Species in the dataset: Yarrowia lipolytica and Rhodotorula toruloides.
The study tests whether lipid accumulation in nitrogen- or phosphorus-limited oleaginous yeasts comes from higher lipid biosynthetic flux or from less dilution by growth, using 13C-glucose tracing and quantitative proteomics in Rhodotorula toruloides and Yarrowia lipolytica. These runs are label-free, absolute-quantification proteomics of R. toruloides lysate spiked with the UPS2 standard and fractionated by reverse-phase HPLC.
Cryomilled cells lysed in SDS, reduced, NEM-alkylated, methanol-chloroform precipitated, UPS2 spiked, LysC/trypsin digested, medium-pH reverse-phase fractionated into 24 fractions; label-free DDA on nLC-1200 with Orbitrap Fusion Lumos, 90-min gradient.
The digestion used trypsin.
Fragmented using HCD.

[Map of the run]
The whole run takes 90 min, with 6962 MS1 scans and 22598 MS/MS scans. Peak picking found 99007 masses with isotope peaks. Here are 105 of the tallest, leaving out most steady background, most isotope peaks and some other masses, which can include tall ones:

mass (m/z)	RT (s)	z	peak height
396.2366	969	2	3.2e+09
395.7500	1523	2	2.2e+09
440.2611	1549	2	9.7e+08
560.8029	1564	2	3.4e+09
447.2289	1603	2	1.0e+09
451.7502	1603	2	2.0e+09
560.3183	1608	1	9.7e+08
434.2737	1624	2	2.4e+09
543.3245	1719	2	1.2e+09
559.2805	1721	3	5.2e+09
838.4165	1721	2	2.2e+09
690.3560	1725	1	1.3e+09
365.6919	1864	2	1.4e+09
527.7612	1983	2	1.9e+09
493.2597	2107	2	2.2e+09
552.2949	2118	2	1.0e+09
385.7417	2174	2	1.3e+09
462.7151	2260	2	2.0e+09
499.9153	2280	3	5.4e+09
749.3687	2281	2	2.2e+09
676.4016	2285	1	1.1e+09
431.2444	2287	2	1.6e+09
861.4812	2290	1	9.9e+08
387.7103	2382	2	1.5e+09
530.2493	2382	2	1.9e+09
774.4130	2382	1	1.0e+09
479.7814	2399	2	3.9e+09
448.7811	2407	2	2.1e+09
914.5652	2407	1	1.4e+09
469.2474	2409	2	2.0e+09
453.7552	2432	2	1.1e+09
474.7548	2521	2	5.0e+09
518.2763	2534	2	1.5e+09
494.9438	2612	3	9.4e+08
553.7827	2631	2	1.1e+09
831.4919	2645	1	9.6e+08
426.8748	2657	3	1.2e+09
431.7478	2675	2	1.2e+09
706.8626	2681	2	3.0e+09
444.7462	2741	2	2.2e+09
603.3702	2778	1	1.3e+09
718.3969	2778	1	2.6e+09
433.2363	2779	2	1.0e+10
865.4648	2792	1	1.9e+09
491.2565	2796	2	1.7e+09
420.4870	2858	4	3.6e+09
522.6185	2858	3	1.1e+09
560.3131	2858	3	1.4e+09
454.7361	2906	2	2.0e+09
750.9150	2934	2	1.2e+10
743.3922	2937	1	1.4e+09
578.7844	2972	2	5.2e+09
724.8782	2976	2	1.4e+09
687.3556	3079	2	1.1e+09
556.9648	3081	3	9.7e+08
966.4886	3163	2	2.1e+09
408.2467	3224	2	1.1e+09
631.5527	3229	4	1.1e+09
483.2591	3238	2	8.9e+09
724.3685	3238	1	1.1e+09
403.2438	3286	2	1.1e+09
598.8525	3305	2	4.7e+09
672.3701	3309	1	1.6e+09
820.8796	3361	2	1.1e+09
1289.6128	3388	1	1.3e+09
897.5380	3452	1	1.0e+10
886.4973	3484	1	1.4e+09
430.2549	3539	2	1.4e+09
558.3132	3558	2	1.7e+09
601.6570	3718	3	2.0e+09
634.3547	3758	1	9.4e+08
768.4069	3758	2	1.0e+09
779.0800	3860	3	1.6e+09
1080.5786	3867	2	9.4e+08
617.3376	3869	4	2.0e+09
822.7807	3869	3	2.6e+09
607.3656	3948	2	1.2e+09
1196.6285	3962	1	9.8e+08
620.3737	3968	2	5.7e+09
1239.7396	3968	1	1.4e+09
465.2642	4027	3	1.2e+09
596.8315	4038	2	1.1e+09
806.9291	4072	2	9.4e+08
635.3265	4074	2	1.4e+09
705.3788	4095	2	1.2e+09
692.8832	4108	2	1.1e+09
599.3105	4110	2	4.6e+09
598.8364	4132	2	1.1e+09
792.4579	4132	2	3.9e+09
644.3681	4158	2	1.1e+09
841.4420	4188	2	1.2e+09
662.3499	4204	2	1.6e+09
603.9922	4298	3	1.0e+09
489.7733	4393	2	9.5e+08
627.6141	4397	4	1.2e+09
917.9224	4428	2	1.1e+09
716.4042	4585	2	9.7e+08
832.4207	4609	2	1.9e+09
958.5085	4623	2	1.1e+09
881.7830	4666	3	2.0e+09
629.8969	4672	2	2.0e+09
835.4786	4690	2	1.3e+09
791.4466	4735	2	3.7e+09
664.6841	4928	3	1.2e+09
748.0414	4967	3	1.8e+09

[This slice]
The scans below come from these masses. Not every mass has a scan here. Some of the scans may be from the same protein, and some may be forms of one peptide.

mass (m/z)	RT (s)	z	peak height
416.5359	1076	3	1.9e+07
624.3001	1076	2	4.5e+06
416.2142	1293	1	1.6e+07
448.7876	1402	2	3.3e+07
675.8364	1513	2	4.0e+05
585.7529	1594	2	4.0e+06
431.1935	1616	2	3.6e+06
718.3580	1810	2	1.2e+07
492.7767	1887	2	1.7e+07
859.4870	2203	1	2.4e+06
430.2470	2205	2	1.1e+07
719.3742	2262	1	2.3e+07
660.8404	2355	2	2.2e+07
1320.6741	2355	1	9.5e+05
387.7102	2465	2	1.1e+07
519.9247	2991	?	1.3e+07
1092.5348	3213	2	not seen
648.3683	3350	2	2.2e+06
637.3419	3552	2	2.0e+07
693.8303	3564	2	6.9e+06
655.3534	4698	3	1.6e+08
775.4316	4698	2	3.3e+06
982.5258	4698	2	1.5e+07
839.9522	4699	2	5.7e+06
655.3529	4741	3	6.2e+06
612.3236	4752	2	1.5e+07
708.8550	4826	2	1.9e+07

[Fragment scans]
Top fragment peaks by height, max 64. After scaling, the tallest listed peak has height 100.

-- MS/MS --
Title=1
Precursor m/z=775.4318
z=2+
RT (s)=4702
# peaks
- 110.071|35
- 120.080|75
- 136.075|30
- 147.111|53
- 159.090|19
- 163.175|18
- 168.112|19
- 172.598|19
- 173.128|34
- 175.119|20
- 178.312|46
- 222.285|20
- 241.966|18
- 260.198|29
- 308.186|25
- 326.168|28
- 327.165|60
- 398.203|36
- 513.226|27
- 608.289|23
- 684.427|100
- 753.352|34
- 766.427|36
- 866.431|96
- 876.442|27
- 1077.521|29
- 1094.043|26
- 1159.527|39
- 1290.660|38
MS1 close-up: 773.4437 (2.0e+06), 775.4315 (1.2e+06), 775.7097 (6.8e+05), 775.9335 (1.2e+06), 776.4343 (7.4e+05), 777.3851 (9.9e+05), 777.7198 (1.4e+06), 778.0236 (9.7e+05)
Leading candidate: AQSDHTLIPLDVIK
Assignment confidence: 0.55
Competing matches: something else (confidence 0.45)
Fragment matches: 684.43 (y6); 866.43 (b8); 147.11 (y1); 1290.66 (b12); 766.43 (prec-H2O^2+); 110.07 (imm H); 753.35 (b7); 260.20 (y2); 326.17 (internal PLD)

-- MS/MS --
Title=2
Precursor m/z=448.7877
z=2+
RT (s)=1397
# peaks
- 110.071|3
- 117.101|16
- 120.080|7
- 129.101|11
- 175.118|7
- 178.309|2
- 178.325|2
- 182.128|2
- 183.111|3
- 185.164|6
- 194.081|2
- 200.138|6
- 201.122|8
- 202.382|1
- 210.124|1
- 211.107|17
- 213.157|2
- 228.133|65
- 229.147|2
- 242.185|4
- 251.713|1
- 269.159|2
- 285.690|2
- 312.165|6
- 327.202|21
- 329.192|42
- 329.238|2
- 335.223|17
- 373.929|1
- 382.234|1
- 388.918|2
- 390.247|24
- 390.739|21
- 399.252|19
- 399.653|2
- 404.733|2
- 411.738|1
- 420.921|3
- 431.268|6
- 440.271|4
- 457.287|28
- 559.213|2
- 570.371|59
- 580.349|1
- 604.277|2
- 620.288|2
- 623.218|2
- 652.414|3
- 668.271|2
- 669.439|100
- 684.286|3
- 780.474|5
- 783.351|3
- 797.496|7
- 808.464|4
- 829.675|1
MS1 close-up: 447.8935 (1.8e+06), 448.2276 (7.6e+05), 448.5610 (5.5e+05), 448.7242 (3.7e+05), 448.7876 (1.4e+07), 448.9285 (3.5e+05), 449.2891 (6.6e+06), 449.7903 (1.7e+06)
Leading candidate: VQVLKPGR
Assignment confidence: 0.99
Fragment matches: 669.44 (y6); 228.13 (b2); 570.37 (y5); 329.19 (y3); 457.29 (y4); 327.20 (b3); 390.74 (y7-NH3^2+); 399.25 (y7^2+); 335.22 (y6^2+); 211.11 (b2-NH3); 797.50 (y7); 175.12 (y1); 312.17 (y3-NH3); 200.14 (a2); 185.16 (internal VL-CO); 780.47 (y7-NH3); 242.19 (internal LK); 440.27 (prec-NH3^2+); 652.41 (y6-NH3); 229.15 (y4^2+); 285.69 (y5^2+); 213.16 (internal VL); 210.12 (b2-H2O)

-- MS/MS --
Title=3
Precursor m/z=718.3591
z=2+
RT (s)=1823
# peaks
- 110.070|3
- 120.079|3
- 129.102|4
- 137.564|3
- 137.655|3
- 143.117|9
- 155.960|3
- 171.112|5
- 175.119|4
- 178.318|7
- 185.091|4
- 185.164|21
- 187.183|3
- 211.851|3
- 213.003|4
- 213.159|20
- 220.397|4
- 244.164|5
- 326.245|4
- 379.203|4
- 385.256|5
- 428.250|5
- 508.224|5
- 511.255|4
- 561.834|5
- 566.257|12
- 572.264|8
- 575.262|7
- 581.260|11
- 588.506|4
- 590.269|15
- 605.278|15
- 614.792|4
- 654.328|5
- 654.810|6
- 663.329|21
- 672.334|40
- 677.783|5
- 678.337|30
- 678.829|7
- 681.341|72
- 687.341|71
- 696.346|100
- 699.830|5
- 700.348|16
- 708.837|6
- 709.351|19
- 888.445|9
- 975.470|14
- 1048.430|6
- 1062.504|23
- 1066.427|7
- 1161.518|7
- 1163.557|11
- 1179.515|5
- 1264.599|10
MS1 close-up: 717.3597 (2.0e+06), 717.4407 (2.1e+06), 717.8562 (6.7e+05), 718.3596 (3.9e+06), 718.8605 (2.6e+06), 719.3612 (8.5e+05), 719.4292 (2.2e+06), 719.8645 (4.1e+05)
Leading candidate: no peptide assigned
Several fragments fit a peptide of similar m/z: AVTTSSGEESTPLR, 2+, precursor 717.86. Ions: 171.11 (b2); 175.12 (y1); 385.26 (y3); 888.45 (y8); 975.47 (y9); 1062.50 (y10); 1163.56 (y11); 1264.60 (y12)

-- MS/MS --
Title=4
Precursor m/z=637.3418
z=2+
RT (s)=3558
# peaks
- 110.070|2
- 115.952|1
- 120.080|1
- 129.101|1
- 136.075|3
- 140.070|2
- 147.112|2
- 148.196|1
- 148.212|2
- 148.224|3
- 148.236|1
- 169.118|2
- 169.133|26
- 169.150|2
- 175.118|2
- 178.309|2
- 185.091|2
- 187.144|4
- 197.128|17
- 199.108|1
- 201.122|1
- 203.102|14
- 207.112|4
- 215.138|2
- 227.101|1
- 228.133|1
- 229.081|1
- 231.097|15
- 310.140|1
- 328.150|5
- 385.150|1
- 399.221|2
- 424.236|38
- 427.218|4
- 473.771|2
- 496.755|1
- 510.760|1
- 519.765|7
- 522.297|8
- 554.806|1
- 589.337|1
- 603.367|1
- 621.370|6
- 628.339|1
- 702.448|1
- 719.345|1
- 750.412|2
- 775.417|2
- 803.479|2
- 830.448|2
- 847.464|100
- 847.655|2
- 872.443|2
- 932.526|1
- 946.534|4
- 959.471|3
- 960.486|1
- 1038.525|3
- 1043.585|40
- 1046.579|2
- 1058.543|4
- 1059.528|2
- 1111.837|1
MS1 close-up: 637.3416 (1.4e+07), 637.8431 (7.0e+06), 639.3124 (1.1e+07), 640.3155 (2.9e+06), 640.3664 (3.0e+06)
Leading candidate: TEPVPEGLYLR
Assignment confidence: 0.99
Fragment matches: 847.46 (y7); 1043.59 (y9); 424.24 (y7^2+); 169.13 (internal PV-CO); 197.13 (internal PV); 231.10 (b2); 203.10 (a2); 522.30 (y9^2+); 621.37 (y5); 328.15 (b3); 427.22 (b4); 946.53 (y8); 136.08 (imm Y); 750.41 (y6); 399.22 (a4); 175.12 (y1); 473.77 (y8^2+); 628.34 (prec-H2O^2+); 310.14 (b3-H2O); 227.10 (internal EP); 199.11 (internal EP-CO)

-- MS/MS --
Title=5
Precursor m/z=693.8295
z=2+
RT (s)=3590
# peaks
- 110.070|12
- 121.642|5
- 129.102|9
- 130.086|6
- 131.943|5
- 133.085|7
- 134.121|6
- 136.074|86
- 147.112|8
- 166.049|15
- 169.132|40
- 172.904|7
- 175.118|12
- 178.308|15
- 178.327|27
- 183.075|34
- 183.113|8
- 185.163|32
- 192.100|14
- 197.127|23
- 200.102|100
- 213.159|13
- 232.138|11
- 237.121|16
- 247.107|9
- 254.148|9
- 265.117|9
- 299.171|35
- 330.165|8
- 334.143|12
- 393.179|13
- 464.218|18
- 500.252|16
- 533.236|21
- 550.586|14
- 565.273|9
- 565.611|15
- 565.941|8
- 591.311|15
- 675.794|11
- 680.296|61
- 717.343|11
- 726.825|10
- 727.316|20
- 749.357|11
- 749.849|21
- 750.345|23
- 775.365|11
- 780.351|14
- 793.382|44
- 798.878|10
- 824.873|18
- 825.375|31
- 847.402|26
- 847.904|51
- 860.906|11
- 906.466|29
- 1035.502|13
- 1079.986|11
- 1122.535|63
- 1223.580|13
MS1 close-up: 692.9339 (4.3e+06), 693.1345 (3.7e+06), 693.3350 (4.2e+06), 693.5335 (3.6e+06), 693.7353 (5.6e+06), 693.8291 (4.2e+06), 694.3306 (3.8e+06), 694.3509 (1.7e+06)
Leading candidate: YTSELIFADDGR
Assignment confidence: 0.99
Fragment matches: 136.07 (imm Y); 1122.54 (y10); 680.30 (y6); 793.38 (y7); 906.47 (y8); 533.24 (y5); 237.12 (a2); 1035.50 (y9); 1223.58 (y11); 334.14 (b3-H2O); 175.12 (y1); 232.14 (y2); 775.37 (y7-H2O); 247.11 (b2-H2O); 265.12 (b2); 330.17 (internal SEL)

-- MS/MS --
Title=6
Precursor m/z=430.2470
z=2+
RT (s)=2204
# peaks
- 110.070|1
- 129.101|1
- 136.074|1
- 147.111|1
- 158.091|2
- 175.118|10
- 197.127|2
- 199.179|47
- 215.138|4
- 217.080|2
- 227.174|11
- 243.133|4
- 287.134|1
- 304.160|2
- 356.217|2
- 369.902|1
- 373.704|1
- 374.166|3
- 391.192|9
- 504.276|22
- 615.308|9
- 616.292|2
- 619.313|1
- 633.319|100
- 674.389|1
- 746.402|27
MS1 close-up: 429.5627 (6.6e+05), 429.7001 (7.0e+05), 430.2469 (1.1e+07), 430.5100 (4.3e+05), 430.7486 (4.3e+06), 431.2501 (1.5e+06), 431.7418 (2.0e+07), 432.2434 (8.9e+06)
Leading candidate: IIEISER
Assignment confidence: 0.95
Fragment matches: 633.32 (y5); 199.18 (a2); 746.40 (y6); 504.28 (y4); 227.17 (b2); 175.12 (y1); 615.31 (y5-H2O); 391.19 (y3); 243.13 (internal IE); 215.14 (internal IE-CO); 374.17 (y3-NH3); 356.22 (b3); 616.29 (y5-NH3); 217.08 (internal SE); 304.16 (y2); 158.09 (y1-NH3); 287.13 (y2-NH3); 373.70 (y6^2+)

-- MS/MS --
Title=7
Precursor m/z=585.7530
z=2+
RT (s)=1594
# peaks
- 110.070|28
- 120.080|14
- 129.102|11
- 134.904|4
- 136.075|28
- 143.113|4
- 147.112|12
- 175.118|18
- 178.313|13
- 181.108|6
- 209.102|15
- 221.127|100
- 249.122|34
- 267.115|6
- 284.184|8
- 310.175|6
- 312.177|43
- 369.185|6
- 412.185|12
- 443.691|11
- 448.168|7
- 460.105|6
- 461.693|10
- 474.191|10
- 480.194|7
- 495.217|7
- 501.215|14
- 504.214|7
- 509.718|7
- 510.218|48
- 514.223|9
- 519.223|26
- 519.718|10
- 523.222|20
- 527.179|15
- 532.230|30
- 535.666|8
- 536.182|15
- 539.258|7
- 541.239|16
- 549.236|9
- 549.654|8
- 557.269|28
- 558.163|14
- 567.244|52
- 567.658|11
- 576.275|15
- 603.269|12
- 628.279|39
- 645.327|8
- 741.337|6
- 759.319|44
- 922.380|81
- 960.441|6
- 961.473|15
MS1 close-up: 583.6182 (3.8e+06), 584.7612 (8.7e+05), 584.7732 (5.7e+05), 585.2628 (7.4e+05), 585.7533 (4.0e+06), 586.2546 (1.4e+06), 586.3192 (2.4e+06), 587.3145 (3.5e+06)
Leading candidate: TFYMSNDHR
Assignment confidence: 0.99
Fragment matches: 221.13 (a2); 922.38 (y7); 759.32 (y6); 312.18 (y2); 628.28 (y5); 249.12 (b2); 110.07 (imm H); 136.08 (imm Y); 175.12 (y1); 120.08 (imm F); 412.19 (b3); 461.69 (y7^2+)

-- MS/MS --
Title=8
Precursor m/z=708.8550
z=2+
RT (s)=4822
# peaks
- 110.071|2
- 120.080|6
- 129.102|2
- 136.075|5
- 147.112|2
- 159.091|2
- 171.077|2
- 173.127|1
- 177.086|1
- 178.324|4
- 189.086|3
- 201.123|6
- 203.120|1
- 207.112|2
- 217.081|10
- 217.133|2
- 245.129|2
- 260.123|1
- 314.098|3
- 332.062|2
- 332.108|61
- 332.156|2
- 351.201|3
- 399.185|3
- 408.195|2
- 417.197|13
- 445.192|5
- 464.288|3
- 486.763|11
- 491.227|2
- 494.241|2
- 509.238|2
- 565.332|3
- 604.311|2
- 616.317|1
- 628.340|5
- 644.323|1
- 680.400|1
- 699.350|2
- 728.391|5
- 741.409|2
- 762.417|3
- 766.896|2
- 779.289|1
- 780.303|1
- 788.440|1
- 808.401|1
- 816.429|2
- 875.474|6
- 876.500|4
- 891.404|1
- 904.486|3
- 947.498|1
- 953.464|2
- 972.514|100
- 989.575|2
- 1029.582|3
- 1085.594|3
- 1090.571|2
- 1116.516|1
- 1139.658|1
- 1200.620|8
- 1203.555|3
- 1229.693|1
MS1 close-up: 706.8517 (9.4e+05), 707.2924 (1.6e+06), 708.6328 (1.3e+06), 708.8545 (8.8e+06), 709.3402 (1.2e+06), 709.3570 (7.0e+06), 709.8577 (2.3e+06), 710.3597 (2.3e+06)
Leading candidate: TDDIPFYTIGFK
Assignment confidence: 0.99
Fragment matches: 972.51 (y8); 332.11 (b3); 417.20 (a4); 486.76 (y8^2+); 217.08 (b2); 1200.62 (y10); 875.47 (y7); 120.08 (imm F); 445.19 (b4); 728.39 (y6); 136.08 (imm Y); 351.20 (y3); 189.09 (a2); 1085.59 (y9); 464.29 (y4); 565.33 (y5); 314.10 (b3-H2O); 245.13 (internal PF); 217.13 (internal PF-CO); 509.24 (internal PFYT); 147.11 (y1); 129.10 (y1-H2O)

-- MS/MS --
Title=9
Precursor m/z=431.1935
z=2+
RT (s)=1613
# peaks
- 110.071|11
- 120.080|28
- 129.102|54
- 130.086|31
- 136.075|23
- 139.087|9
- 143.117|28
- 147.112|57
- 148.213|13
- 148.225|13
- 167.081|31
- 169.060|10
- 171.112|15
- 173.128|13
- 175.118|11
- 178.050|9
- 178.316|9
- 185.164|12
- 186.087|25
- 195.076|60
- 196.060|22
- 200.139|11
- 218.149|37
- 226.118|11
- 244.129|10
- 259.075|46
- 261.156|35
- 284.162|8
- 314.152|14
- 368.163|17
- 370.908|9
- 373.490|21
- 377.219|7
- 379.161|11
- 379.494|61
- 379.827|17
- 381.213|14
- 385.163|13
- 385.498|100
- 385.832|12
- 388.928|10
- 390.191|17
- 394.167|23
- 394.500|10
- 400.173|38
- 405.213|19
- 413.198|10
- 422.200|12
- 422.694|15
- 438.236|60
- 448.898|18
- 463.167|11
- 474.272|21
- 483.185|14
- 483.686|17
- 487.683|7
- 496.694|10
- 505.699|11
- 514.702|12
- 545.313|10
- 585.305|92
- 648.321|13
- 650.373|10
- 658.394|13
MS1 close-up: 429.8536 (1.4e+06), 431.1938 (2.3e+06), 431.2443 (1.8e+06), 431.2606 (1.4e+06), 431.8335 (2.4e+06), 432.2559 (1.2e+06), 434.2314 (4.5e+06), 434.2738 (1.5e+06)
Leading candidate: EM[+15.9949]FGYAK
Assignment confidence: 0.95
Fragment matches: 585.31 (y5); 438.24 (y4); 147.11 (y1); 129.10 (y1-H2O); 259.08 (b2-H2O); 218.15 (y2); 130.09 (y1-NH3); 120.08 (imm F); 136.08 (imm Y); 368.16 (internal FGY); 381.21 (y3); 463.17 (b4-H2O); 200.14 (y2-H2O)

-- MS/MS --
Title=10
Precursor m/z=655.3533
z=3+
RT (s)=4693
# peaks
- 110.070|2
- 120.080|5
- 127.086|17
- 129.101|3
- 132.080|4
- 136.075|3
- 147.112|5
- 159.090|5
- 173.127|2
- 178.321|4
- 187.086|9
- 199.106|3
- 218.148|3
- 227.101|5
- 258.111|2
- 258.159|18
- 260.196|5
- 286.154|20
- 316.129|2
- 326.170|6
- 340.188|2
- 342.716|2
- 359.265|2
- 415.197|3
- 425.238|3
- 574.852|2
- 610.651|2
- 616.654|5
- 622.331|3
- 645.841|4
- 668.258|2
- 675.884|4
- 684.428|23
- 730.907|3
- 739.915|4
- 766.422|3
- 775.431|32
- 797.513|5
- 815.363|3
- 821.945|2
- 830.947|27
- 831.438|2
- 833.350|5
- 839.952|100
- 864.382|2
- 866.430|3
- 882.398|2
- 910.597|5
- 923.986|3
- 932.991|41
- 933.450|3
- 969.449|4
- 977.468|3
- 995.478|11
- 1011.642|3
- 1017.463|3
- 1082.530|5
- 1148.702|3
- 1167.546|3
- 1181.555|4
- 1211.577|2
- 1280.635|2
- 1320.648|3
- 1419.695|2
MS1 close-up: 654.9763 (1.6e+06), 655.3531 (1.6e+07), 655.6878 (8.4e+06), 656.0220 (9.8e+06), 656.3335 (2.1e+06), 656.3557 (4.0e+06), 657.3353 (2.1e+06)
Leading candidate: VWEAQSDHTLIPLDVIK
Assignment confidence: 0.99
Fragment matches: 839.95 (y15^2+); 932.99 (y16^2+); 775.43 (y14^2+); 830.95 (y15-H2O^2+); 684.43 (y6); 286.15 (b2); 258.16 (a2); 326.17 (internal PLD); 910.60 (y8); 147.11 (y1); 159.09 (imm W); 797.51 (y7); 260.20 (y2); 739.92 (y13^2+); 675.88 (y12^2+); 622.33 (y16^3+); 1011.64 (y9); 425.24 (internal PLDV); 766.42 (y14-H2O^2+); 415.20 (b3); 1148.70 (y10); 923.99 (y16-H2O^2+); 730.91 (y13-H2O^2+); 1167.55 (b10); 129.10 (y1-H2O); 342.72 (y6^2+); 110.07 (imm H); 359.27 (y3); 1280.64 (b11); 831.44 (y15-NH3^2+); 316.13 (internal WE); 574.85 (y10^2+)

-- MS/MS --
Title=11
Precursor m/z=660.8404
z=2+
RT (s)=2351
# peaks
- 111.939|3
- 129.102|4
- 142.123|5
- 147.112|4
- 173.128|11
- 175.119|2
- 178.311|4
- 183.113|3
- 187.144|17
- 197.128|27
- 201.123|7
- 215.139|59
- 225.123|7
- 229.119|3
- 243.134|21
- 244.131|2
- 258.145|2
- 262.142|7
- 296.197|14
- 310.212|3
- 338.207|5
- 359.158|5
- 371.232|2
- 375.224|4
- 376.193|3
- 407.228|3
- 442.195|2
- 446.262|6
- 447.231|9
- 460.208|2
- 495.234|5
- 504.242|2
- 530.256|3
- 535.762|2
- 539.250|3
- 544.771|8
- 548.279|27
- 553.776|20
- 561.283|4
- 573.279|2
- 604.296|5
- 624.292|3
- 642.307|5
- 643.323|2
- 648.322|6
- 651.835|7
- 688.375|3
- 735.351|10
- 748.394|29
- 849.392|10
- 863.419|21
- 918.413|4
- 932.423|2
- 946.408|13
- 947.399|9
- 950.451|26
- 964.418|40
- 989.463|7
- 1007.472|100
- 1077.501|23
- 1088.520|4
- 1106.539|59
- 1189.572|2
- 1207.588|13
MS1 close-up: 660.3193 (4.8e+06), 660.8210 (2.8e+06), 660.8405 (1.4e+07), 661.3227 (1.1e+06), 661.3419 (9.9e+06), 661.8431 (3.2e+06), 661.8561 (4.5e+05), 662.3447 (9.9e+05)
Leading candidate: ITVGSDSLTANSR
Assignment confidence: 0.99
Fragment matches: 1007.47 (y10); 1106.54 (y11); 215.14 (b2); 748.39 (y7); 197.13 (b2-H2O); 548.28 (y5); 950.45 (y9); 863.42 (y8); 553.78 (y11^2+); 187.14 (a2); 296.20 (b3-H2O); 1207.59 (y12); 173.13 (internal TV-CO); 447.23 (y4); 544.77 (y11-H2O^2+); 989.46 (y10-H2O); 651.84 (prec-H2O^2+); 201.12 (internal TV); 642.31 (b7-H2O); 359.16 (internal VGSD); 604.30 (y12^2+); 495.23 (y10-H2O^2+); 1088.52 (y11-H2O); 376.19 (y3); 183.11 (internal TV-H2O); 573.28 (b6); 244.13 (internal VGS); 504.24 (y10^2+); 258.15 (internal TVG); 371.23 (b4); 1189.57 (y12-H2O); 175.12 (y1)

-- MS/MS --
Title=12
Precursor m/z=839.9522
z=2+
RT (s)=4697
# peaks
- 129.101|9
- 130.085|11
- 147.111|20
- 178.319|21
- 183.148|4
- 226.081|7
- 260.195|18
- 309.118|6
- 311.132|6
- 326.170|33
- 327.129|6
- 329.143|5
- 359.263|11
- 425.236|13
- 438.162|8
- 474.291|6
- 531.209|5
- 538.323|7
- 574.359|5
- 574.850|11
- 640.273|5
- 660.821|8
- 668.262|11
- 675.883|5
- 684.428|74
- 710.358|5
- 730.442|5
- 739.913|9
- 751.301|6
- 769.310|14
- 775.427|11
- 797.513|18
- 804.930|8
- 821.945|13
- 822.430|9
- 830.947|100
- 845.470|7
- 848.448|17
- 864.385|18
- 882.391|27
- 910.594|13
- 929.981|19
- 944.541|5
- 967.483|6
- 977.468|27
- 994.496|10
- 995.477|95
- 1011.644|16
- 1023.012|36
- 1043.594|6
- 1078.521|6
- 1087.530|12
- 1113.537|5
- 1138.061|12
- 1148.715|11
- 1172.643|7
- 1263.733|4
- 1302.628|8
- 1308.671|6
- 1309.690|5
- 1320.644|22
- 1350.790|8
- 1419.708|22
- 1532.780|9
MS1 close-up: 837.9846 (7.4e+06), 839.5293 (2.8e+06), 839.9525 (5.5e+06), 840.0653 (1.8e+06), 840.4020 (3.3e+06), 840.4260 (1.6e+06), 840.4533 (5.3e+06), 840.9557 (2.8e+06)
Relative to scan 10, this peptide measures about 285.15 Da lighter. The two peak together, so the shorter may have broken off the longer in the ion source. Recurring here: that scan's y7, y8, y9, y10, y10^2+, y12^2+, y13^2+ and y14^2+. Moved by the same mass: scan 10's b10 to 882.39 (b8 here), b11 to 995.48 (b9 here).
Leading candidate: EAQSDHTLIPLDVIK
Assignment confidence: 0.99
Fragment matches: 830.95 (prec-H2O^2+); 995.48 (b9); 684.43 (y6); 326.17 (internal PLD); 977.47 (b9-H2O); 882.39 (b8); 1320.64 (b12); 1419.71 (b13); 147.11 (y1); 864.39 (b8-H2O); 797.51 (y7); 260.20 (y2); 1011.64 (y9); 769.31 (b7); 425.24 (internal PLDV); 910.59 (y8); 775.43 (y14^2+); 1148.72 (y10); 668.26 (b6); 130.09 (y1-NH3); 359.26 (y3); 574.85 (y10^2+); 1532.78 (b14); 739.91 (y13^2+); 129.10 (y1-H2O); 660.82 (b12^2+); 1302.63 (b12-H2O); 538.32 (internal PLDVI); 751.30 (b7-H2O); 474.29 (y4); 967.48 (a9); 311.13 (b3-H2O); 710.36 (b13^2+); 675.88 (y12^2+); 531.21 (b5); 329.14 (b3); 1263.73 (y11)

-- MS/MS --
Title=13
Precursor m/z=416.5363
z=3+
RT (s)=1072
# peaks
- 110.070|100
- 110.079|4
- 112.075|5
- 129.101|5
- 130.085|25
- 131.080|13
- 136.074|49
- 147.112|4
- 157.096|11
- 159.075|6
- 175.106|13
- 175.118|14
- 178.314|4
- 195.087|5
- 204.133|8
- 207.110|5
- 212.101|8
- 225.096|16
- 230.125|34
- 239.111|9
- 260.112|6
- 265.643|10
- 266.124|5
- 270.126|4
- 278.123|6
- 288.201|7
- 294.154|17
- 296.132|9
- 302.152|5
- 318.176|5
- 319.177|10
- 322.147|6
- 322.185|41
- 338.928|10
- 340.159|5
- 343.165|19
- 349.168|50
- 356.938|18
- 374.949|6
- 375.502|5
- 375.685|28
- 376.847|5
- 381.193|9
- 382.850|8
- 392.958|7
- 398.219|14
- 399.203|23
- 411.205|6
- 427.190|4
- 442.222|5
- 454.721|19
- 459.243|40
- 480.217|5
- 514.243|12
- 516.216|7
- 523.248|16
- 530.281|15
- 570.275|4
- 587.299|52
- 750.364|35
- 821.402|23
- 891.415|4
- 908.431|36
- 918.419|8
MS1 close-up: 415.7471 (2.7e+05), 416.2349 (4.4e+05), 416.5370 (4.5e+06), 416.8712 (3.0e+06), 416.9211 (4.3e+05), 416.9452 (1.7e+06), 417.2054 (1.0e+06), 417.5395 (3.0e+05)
Leading candidate: TTHSAYGAHFR
Assignment confidence: 0.99
Fragment matches: 110.07 (imm H); 587.30 (y5); 349.17 (y9^3+); 136.07 (imm Y); 322.19 (y2); 459.24 (y3); 908.43 (y8); 750.36 (y6); 230.13 (y3^2+); 375.69 (y6^2+); 821.40 (y7); 454.72 (y8^2+); 294.15 (y5^2+); 523.25 (y9^2+); 225.10 (internal HS); 530.28 (y4); 175.12 (y1); 175.11 (a2); 131.08 (internal SA-CO); 514.24 (y9-H2O^2+); 265.64 (y4^2+); 239.11 (internal TH); 296.13 (internal HSA); 382.85 (y10^3+); 159.08 (internal SA); 411.21 (y7^2+); 278.12 (internal HSA-H2O); 322.15 (b3-H2O); 340.16 (b3); 480.22 (b5-H2O); 266.12 (internal GAH); 442.22 (y3-NH3); 570.28 (y5-NH3); 427.19 (b4); 891.42 (y8-NH3)

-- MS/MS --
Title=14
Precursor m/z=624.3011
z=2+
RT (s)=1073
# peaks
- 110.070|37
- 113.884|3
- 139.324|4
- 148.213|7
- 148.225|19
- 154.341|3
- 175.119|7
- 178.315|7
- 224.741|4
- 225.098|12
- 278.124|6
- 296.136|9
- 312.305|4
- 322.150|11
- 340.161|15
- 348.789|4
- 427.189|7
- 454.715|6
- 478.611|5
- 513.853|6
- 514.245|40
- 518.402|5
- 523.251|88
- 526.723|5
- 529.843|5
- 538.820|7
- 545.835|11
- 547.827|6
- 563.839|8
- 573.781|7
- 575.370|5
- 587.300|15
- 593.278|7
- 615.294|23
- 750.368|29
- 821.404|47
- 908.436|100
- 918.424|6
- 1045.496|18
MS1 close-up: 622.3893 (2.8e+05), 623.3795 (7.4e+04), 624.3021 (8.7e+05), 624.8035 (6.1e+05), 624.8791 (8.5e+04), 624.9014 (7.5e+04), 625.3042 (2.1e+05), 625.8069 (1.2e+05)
The same neutral mass as scan 13, at another charge and at about the same time. Recurring here: scan 13's b3, b4, y1, y5, y6, y7, y8 and y9^2+.
Leading candidate: TTHSAYGAHFR
Assignment confidence: 0.99
Fragment matches: 908.44 (y8); 523.25 (y9^2+); 821.40 (y7); 514.25 (y9-H2O^2+); 110.07 (imm H); 750.37 (y6); 615.29 (prec-H2O^2+); 1045.50 (y9); 340.16 (b3); 587.30 (y5); 225.10 (internal HS); 322.15 (b3-H2O); 296.14 (internal HSA); 427.19 (b4); 573.78 (y10^2+); 175.12 (y1); 278.12 (internal HSA-H2O)

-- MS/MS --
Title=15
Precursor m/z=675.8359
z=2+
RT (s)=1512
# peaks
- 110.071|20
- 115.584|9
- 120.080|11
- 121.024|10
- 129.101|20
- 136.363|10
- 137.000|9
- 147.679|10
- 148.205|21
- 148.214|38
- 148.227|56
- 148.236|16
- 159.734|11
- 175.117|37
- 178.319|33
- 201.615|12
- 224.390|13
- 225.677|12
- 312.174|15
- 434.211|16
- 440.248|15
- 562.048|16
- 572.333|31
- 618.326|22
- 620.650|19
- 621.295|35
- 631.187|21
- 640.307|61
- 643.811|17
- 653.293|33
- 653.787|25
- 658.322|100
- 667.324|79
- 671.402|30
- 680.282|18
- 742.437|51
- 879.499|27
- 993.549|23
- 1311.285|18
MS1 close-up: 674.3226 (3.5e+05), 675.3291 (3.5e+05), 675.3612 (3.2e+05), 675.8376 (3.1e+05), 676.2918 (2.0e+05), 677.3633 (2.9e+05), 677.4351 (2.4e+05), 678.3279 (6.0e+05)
Leading candidate: DNQNHAVIFHR
Assignment confidence: 0.99
Fragment matches: 667.32 (prec-NH3^2+); 742.44 (y6); 175.12 (y1); 572.33 (y4); 671.40 (y5); 879.50 (y7); 993.55 (y8); 618.33 (y10^2+); 110.07 (imm H); 680.28 (b6); 312.17 (y2); 440.25 (y7^2+); 120.08 (imm F)

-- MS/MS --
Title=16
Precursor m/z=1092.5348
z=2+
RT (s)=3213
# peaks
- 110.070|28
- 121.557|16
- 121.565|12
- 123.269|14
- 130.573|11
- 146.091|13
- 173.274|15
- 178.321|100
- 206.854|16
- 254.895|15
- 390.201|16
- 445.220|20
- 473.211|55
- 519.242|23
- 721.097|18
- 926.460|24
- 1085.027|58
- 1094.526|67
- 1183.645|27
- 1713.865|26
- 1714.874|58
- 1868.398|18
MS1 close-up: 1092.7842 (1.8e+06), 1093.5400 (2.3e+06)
Leading candidate: none found

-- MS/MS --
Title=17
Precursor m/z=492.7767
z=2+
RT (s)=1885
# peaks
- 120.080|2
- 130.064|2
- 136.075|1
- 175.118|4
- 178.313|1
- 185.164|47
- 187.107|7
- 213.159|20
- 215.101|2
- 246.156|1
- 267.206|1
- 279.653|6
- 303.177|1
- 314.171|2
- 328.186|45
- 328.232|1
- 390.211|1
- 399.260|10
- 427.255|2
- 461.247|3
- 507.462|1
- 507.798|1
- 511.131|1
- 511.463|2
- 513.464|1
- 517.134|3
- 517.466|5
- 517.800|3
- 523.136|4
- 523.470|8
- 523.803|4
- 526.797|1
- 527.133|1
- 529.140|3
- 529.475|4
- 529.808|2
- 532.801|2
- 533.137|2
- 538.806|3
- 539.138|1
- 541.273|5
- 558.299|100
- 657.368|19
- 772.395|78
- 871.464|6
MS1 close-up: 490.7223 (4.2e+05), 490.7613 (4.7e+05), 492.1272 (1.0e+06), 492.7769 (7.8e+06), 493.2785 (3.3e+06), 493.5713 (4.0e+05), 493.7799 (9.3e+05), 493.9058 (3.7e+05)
Leading candidate: LVDVPASQR
Assignment confidence: 0.99
Fragment matches: 558.30 (y5); 772.40 (y7); 185.16 (a2); 328.19 (b3); 213.16 (b2); 657.37 (y6); 399.26 (a4); 187.11 (internal VD-CO); 871.46 (y8); 279.65 (y5^2+); 541.27 (y5-NH3); 175.12 (y1); 461.25 (y4); 427.26 (b4); 215.10 (internal VD); 314.17 (internal VDV); 303.18 (y2); 390.21 (y3)

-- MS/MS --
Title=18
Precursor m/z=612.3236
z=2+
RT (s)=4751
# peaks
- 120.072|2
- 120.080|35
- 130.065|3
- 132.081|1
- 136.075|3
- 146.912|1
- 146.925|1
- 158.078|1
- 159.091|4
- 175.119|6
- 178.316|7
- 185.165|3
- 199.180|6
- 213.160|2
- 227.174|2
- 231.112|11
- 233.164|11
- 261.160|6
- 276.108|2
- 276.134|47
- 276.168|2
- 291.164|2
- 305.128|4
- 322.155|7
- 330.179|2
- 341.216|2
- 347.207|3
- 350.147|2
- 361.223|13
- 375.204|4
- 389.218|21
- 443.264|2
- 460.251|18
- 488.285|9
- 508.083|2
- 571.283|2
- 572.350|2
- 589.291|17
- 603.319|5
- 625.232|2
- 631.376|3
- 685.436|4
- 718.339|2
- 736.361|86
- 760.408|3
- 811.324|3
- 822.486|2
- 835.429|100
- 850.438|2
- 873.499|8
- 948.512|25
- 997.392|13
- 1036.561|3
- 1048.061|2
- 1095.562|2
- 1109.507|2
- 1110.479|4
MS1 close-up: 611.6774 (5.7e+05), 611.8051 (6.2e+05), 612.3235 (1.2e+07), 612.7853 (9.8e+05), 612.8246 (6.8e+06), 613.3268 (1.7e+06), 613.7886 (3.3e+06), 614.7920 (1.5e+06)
Leading candidate: GAFIVFEGLDR
Assignment confidence: 0.99
Fragment matches: 835.43 (y7); 736.36 (y6); 276.13 (b3); 120.08 (imm F); 948.51 (y8); 389.22 (b4); 460.25 (y4); 589.29 (y5); 361.22 (a4); 233.16 (internal FI-CO); 488.29 (b5); 261.16 (internal FI); 175.12 (y1); 603.32 (prec-H2O^2+); 185.17 (internal IV-CO); 213.16 (internal IV); 571.28 (y5-H2O)

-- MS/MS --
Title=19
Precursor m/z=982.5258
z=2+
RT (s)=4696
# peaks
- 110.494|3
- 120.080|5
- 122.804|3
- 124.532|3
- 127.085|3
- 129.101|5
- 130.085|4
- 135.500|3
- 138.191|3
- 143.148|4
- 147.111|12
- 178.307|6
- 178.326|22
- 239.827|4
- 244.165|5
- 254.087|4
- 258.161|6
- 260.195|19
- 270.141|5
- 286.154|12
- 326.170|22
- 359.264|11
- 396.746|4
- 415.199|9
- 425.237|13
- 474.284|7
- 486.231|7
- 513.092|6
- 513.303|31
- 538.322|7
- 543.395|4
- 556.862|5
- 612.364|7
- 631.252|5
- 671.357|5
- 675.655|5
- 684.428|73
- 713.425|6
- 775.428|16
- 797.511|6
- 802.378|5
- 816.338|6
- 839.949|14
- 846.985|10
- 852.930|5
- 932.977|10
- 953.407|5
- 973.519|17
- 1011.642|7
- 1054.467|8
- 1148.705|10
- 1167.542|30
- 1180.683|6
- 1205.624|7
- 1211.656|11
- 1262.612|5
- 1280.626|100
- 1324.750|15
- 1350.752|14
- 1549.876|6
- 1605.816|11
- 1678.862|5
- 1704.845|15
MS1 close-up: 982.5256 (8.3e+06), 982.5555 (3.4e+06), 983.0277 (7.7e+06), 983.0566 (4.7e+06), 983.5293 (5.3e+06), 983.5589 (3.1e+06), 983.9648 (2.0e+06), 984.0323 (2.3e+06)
Same neutral mass as scan 10, in a different charge state and at about the same time. Recurring here: that scan's y3, y6, y7, y9, y10, y14^2+, y15^2+ and y16^2+.
Leading candidate: VWEAQSDHTLIPLDVIK
Assignment confidence: 0.99
Fragment matches: 1280.63 (b11); 684.43 (y6); 1167.54 (b10); 326.17 (internal PLD); 260.20 (y2); 973.52 (prec-H2O^2+); 775.43 (y14^2+); 1704.85 (b15); 1350.75 (y12); 839.95 (y15^2+); 425.24 (internal PLDV); 286.15 (b2); 147.11 (y1); 359.26 (y3); 1605.82 (b14); 1148.71 (y10); 932.98 (y16^2+); 415.20 (b3); 1054.47 (b9); 486.23 (b4); 538.32 (internal PLDVI); 1011.64 (y9); 474.28 (y4); 258.16 (a2); 816.34 (b7); 1549.88 (y14); 797.51 (y7); 1262.61 (b11-H2O); 953.41 (b8); 852.93 (b15^2+); 129.10 (y1-H2O); 130.09 (y1-NH3)

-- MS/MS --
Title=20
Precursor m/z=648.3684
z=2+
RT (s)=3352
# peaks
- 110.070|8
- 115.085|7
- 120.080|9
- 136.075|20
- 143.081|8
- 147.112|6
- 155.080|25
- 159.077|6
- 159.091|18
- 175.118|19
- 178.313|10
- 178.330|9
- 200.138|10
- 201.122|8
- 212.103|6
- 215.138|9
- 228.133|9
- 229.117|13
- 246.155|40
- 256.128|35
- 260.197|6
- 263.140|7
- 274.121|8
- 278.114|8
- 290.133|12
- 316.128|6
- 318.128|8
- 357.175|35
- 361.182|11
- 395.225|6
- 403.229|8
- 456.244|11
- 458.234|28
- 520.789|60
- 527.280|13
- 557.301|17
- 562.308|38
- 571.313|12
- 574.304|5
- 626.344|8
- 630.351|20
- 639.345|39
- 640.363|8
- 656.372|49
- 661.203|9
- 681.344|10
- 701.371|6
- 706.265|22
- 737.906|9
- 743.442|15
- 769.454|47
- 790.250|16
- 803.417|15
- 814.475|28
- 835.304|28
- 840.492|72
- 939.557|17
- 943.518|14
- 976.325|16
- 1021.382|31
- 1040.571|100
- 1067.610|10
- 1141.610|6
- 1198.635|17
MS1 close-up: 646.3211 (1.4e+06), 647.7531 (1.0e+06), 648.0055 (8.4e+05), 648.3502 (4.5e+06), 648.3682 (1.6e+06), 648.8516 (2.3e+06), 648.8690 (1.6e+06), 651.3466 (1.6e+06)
Leading candidate: VEQVAIVVPDAR
Assignment confidence: 0.99
Fragment matches: 840.49 (y8); 656.37 (y6); 769.45 (y7); 246.16 (y2); 639.35 (y6-NH3); 357.18 (b3); 458.23 (y4); 175.12 (y1); 939.56 (y9); 557.30 (y5); 229.12 (b2); 527.28 (b5); 456.24 (b4); 361.18 (y3); 1067.61 (y10); 201.12 (a2); 640.36 (b6)

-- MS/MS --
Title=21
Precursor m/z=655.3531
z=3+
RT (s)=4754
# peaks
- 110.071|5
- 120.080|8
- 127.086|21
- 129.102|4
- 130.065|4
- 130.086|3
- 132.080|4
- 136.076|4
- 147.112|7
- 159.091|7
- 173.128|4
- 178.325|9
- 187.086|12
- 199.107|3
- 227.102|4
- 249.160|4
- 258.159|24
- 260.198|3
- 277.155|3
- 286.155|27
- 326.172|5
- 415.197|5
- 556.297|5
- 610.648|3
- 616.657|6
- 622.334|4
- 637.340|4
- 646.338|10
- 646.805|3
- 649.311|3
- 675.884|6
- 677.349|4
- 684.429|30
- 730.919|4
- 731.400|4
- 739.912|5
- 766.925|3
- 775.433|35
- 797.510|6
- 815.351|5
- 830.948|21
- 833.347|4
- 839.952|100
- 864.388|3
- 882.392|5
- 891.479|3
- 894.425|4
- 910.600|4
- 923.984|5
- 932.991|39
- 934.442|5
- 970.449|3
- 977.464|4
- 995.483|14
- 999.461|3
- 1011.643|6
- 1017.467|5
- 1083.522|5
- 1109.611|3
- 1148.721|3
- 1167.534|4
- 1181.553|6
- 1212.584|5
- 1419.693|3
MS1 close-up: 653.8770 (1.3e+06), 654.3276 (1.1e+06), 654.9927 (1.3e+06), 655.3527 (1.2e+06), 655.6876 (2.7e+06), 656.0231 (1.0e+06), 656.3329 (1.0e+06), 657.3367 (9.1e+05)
The same neutral mass as scan 19, at another charge. The peaks in common include scan 19's y1, y2, y6, y7, y9, y14^2+, y15^2+ and y16^2+.
Leading candidate: VWEAQSDHTLIPLDVIK
Assignment confidence: 0.99
Fragment matches: 839.95 (y15^2+); 932.99 (y16^2+); 775.43 (y14^2+); 684.43 (y6); 286.16 (b2); 258.16 (a2); 830.95 (y15-H2O^2+); 159.09 (imm W); 147.11 (y1); 797.51 (y7); 1011.64 (y9); 675.88 (y12^2+); 326.17 (internal PLD); 110.07 (imm H); 415.20 (b3); 739.91 (y13^2+); 923.98 (y16-H2O^2+); 129.10 (y1-H2O); 910.60 (y8); 731.40 (y13-NH3^2+); 622.33 (y16^3+); 1167.53 (b10); 766.93 (y14-NH3^2+); 260.20 (y2); 130.09 (y1-NH3)

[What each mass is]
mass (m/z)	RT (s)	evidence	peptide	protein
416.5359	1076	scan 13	TTHSAYGAHFR	RNA helicase (A0A0K3CCH8)
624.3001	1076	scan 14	TTHSAYGAHFR	RNA helicase (A0A0K3CCH8)
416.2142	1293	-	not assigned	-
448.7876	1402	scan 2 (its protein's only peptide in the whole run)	VQVLKPGR	Ubiquinol-cytochrome-c reductase complex subunit (QCR10)-domain containing protein (A0A2T0AC13) (rests on one peptide)
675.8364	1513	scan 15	DNQNHAVIFHR	1,3-beta-glucan synthase (A0A2T0A5D3)
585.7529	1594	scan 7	TFYMSNDHR	FGENESH: predicted gene_6.509 protein (A0A0K3CKI8)
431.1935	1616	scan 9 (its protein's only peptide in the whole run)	EM[+15.9949]FGYAK	ATP-dependent 26S proteasome regulatory subunit (A0A0K3CHI5) (rests on one peptide)
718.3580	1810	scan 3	not assigned	-
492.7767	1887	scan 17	LVDVPASQR	1,3-beta-glucan synthase (A0A2T0A5D3)
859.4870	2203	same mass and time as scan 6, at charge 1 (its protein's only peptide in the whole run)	IIEISER	Protein arginine methyltransferase NDUFAF7 (A0A0K3CNK0) (rests on one peptide)
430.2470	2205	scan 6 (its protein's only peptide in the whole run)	IIEISER	Protein arginine methyltransferase NDUFAF7 (A0A0K3CNK0) (rests on one peptide)
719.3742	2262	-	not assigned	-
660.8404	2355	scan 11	ITVGSDSLTANSR	RNA helicase (A0A0K3CCH8)
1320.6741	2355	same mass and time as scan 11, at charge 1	ITVGSDSLTANSR	RNA helicase (A0A0K3CCH8)
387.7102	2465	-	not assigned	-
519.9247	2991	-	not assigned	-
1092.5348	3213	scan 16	not assigned	-
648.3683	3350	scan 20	VEQVAIVVPDAR	RNA helicase (A0A0K3CCH8)
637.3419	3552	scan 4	TEPVPEGLYLR	1,3-beta-glucan synthase (A0A2T0A5D3)
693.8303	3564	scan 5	YTSELIFADDGR	FGENESH: predicted gene_6.509 protein (A0A0K3CKI8)
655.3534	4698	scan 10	VWEAQSDHTLIPLDVIK	FGENESH: predicted gene_6.509 protein (A0A0K3CKI8)
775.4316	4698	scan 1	AQSDHTLIPLDVIK (uncertain)	FGENESH: predicted gene_6.509 protein (A0A0K3CKI8), if the peptide is right
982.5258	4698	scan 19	VWEAQSDHTLIPLDVIK	FGENESH: predicted gene_6.509 protein (A0A0K3CKI8)
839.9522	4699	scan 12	EAQSDHTLIPLDVIK	FGENESH: predicted gene_6.509 protein (A0A0K3CKI8)
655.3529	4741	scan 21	VWEAQSDHTLIPLDVIK	FGENESH: predicted gene_6.509 protein (A0A0K3CKI8)
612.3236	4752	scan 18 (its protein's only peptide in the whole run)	GAFIVFEGLDR	Thymidylate kinase (A0A061B056) (rests on one peptide)
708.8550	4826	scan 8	TDDIPFYTIGFK	1,3-beta-glucan synthase (A0A2T0A5D3)

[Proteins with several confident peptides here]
- Scans 4, 8, 15 and 17: 4 peptides of 1,3-beta-glucan synthase (AAT19DRAFT_15984, A0A2T0A5D3). These scans cover residues 302-312, 371-379, 859-870 and 1025-1035 of its 1763 residues.
- Scans 5, 7, 10, 12, 19 and 21: 4 peptides of FGENESH: predicted gene_6.509 protein (FGENESH: predicted gene_6.509, A0A0K3CKI8). These scans cover residues 1365-1373, 1437-1453 and 1515-1526 of its 1557 residues. Scan 1 may belong here too.
- Scans 11, 13, 14 and 20: 3 peptides of RNA helicase (FGENESH: predicted gene_6.237, A0A0K3CCH8). These scans cover residues 406-430 and 600-610 of its 623 residues.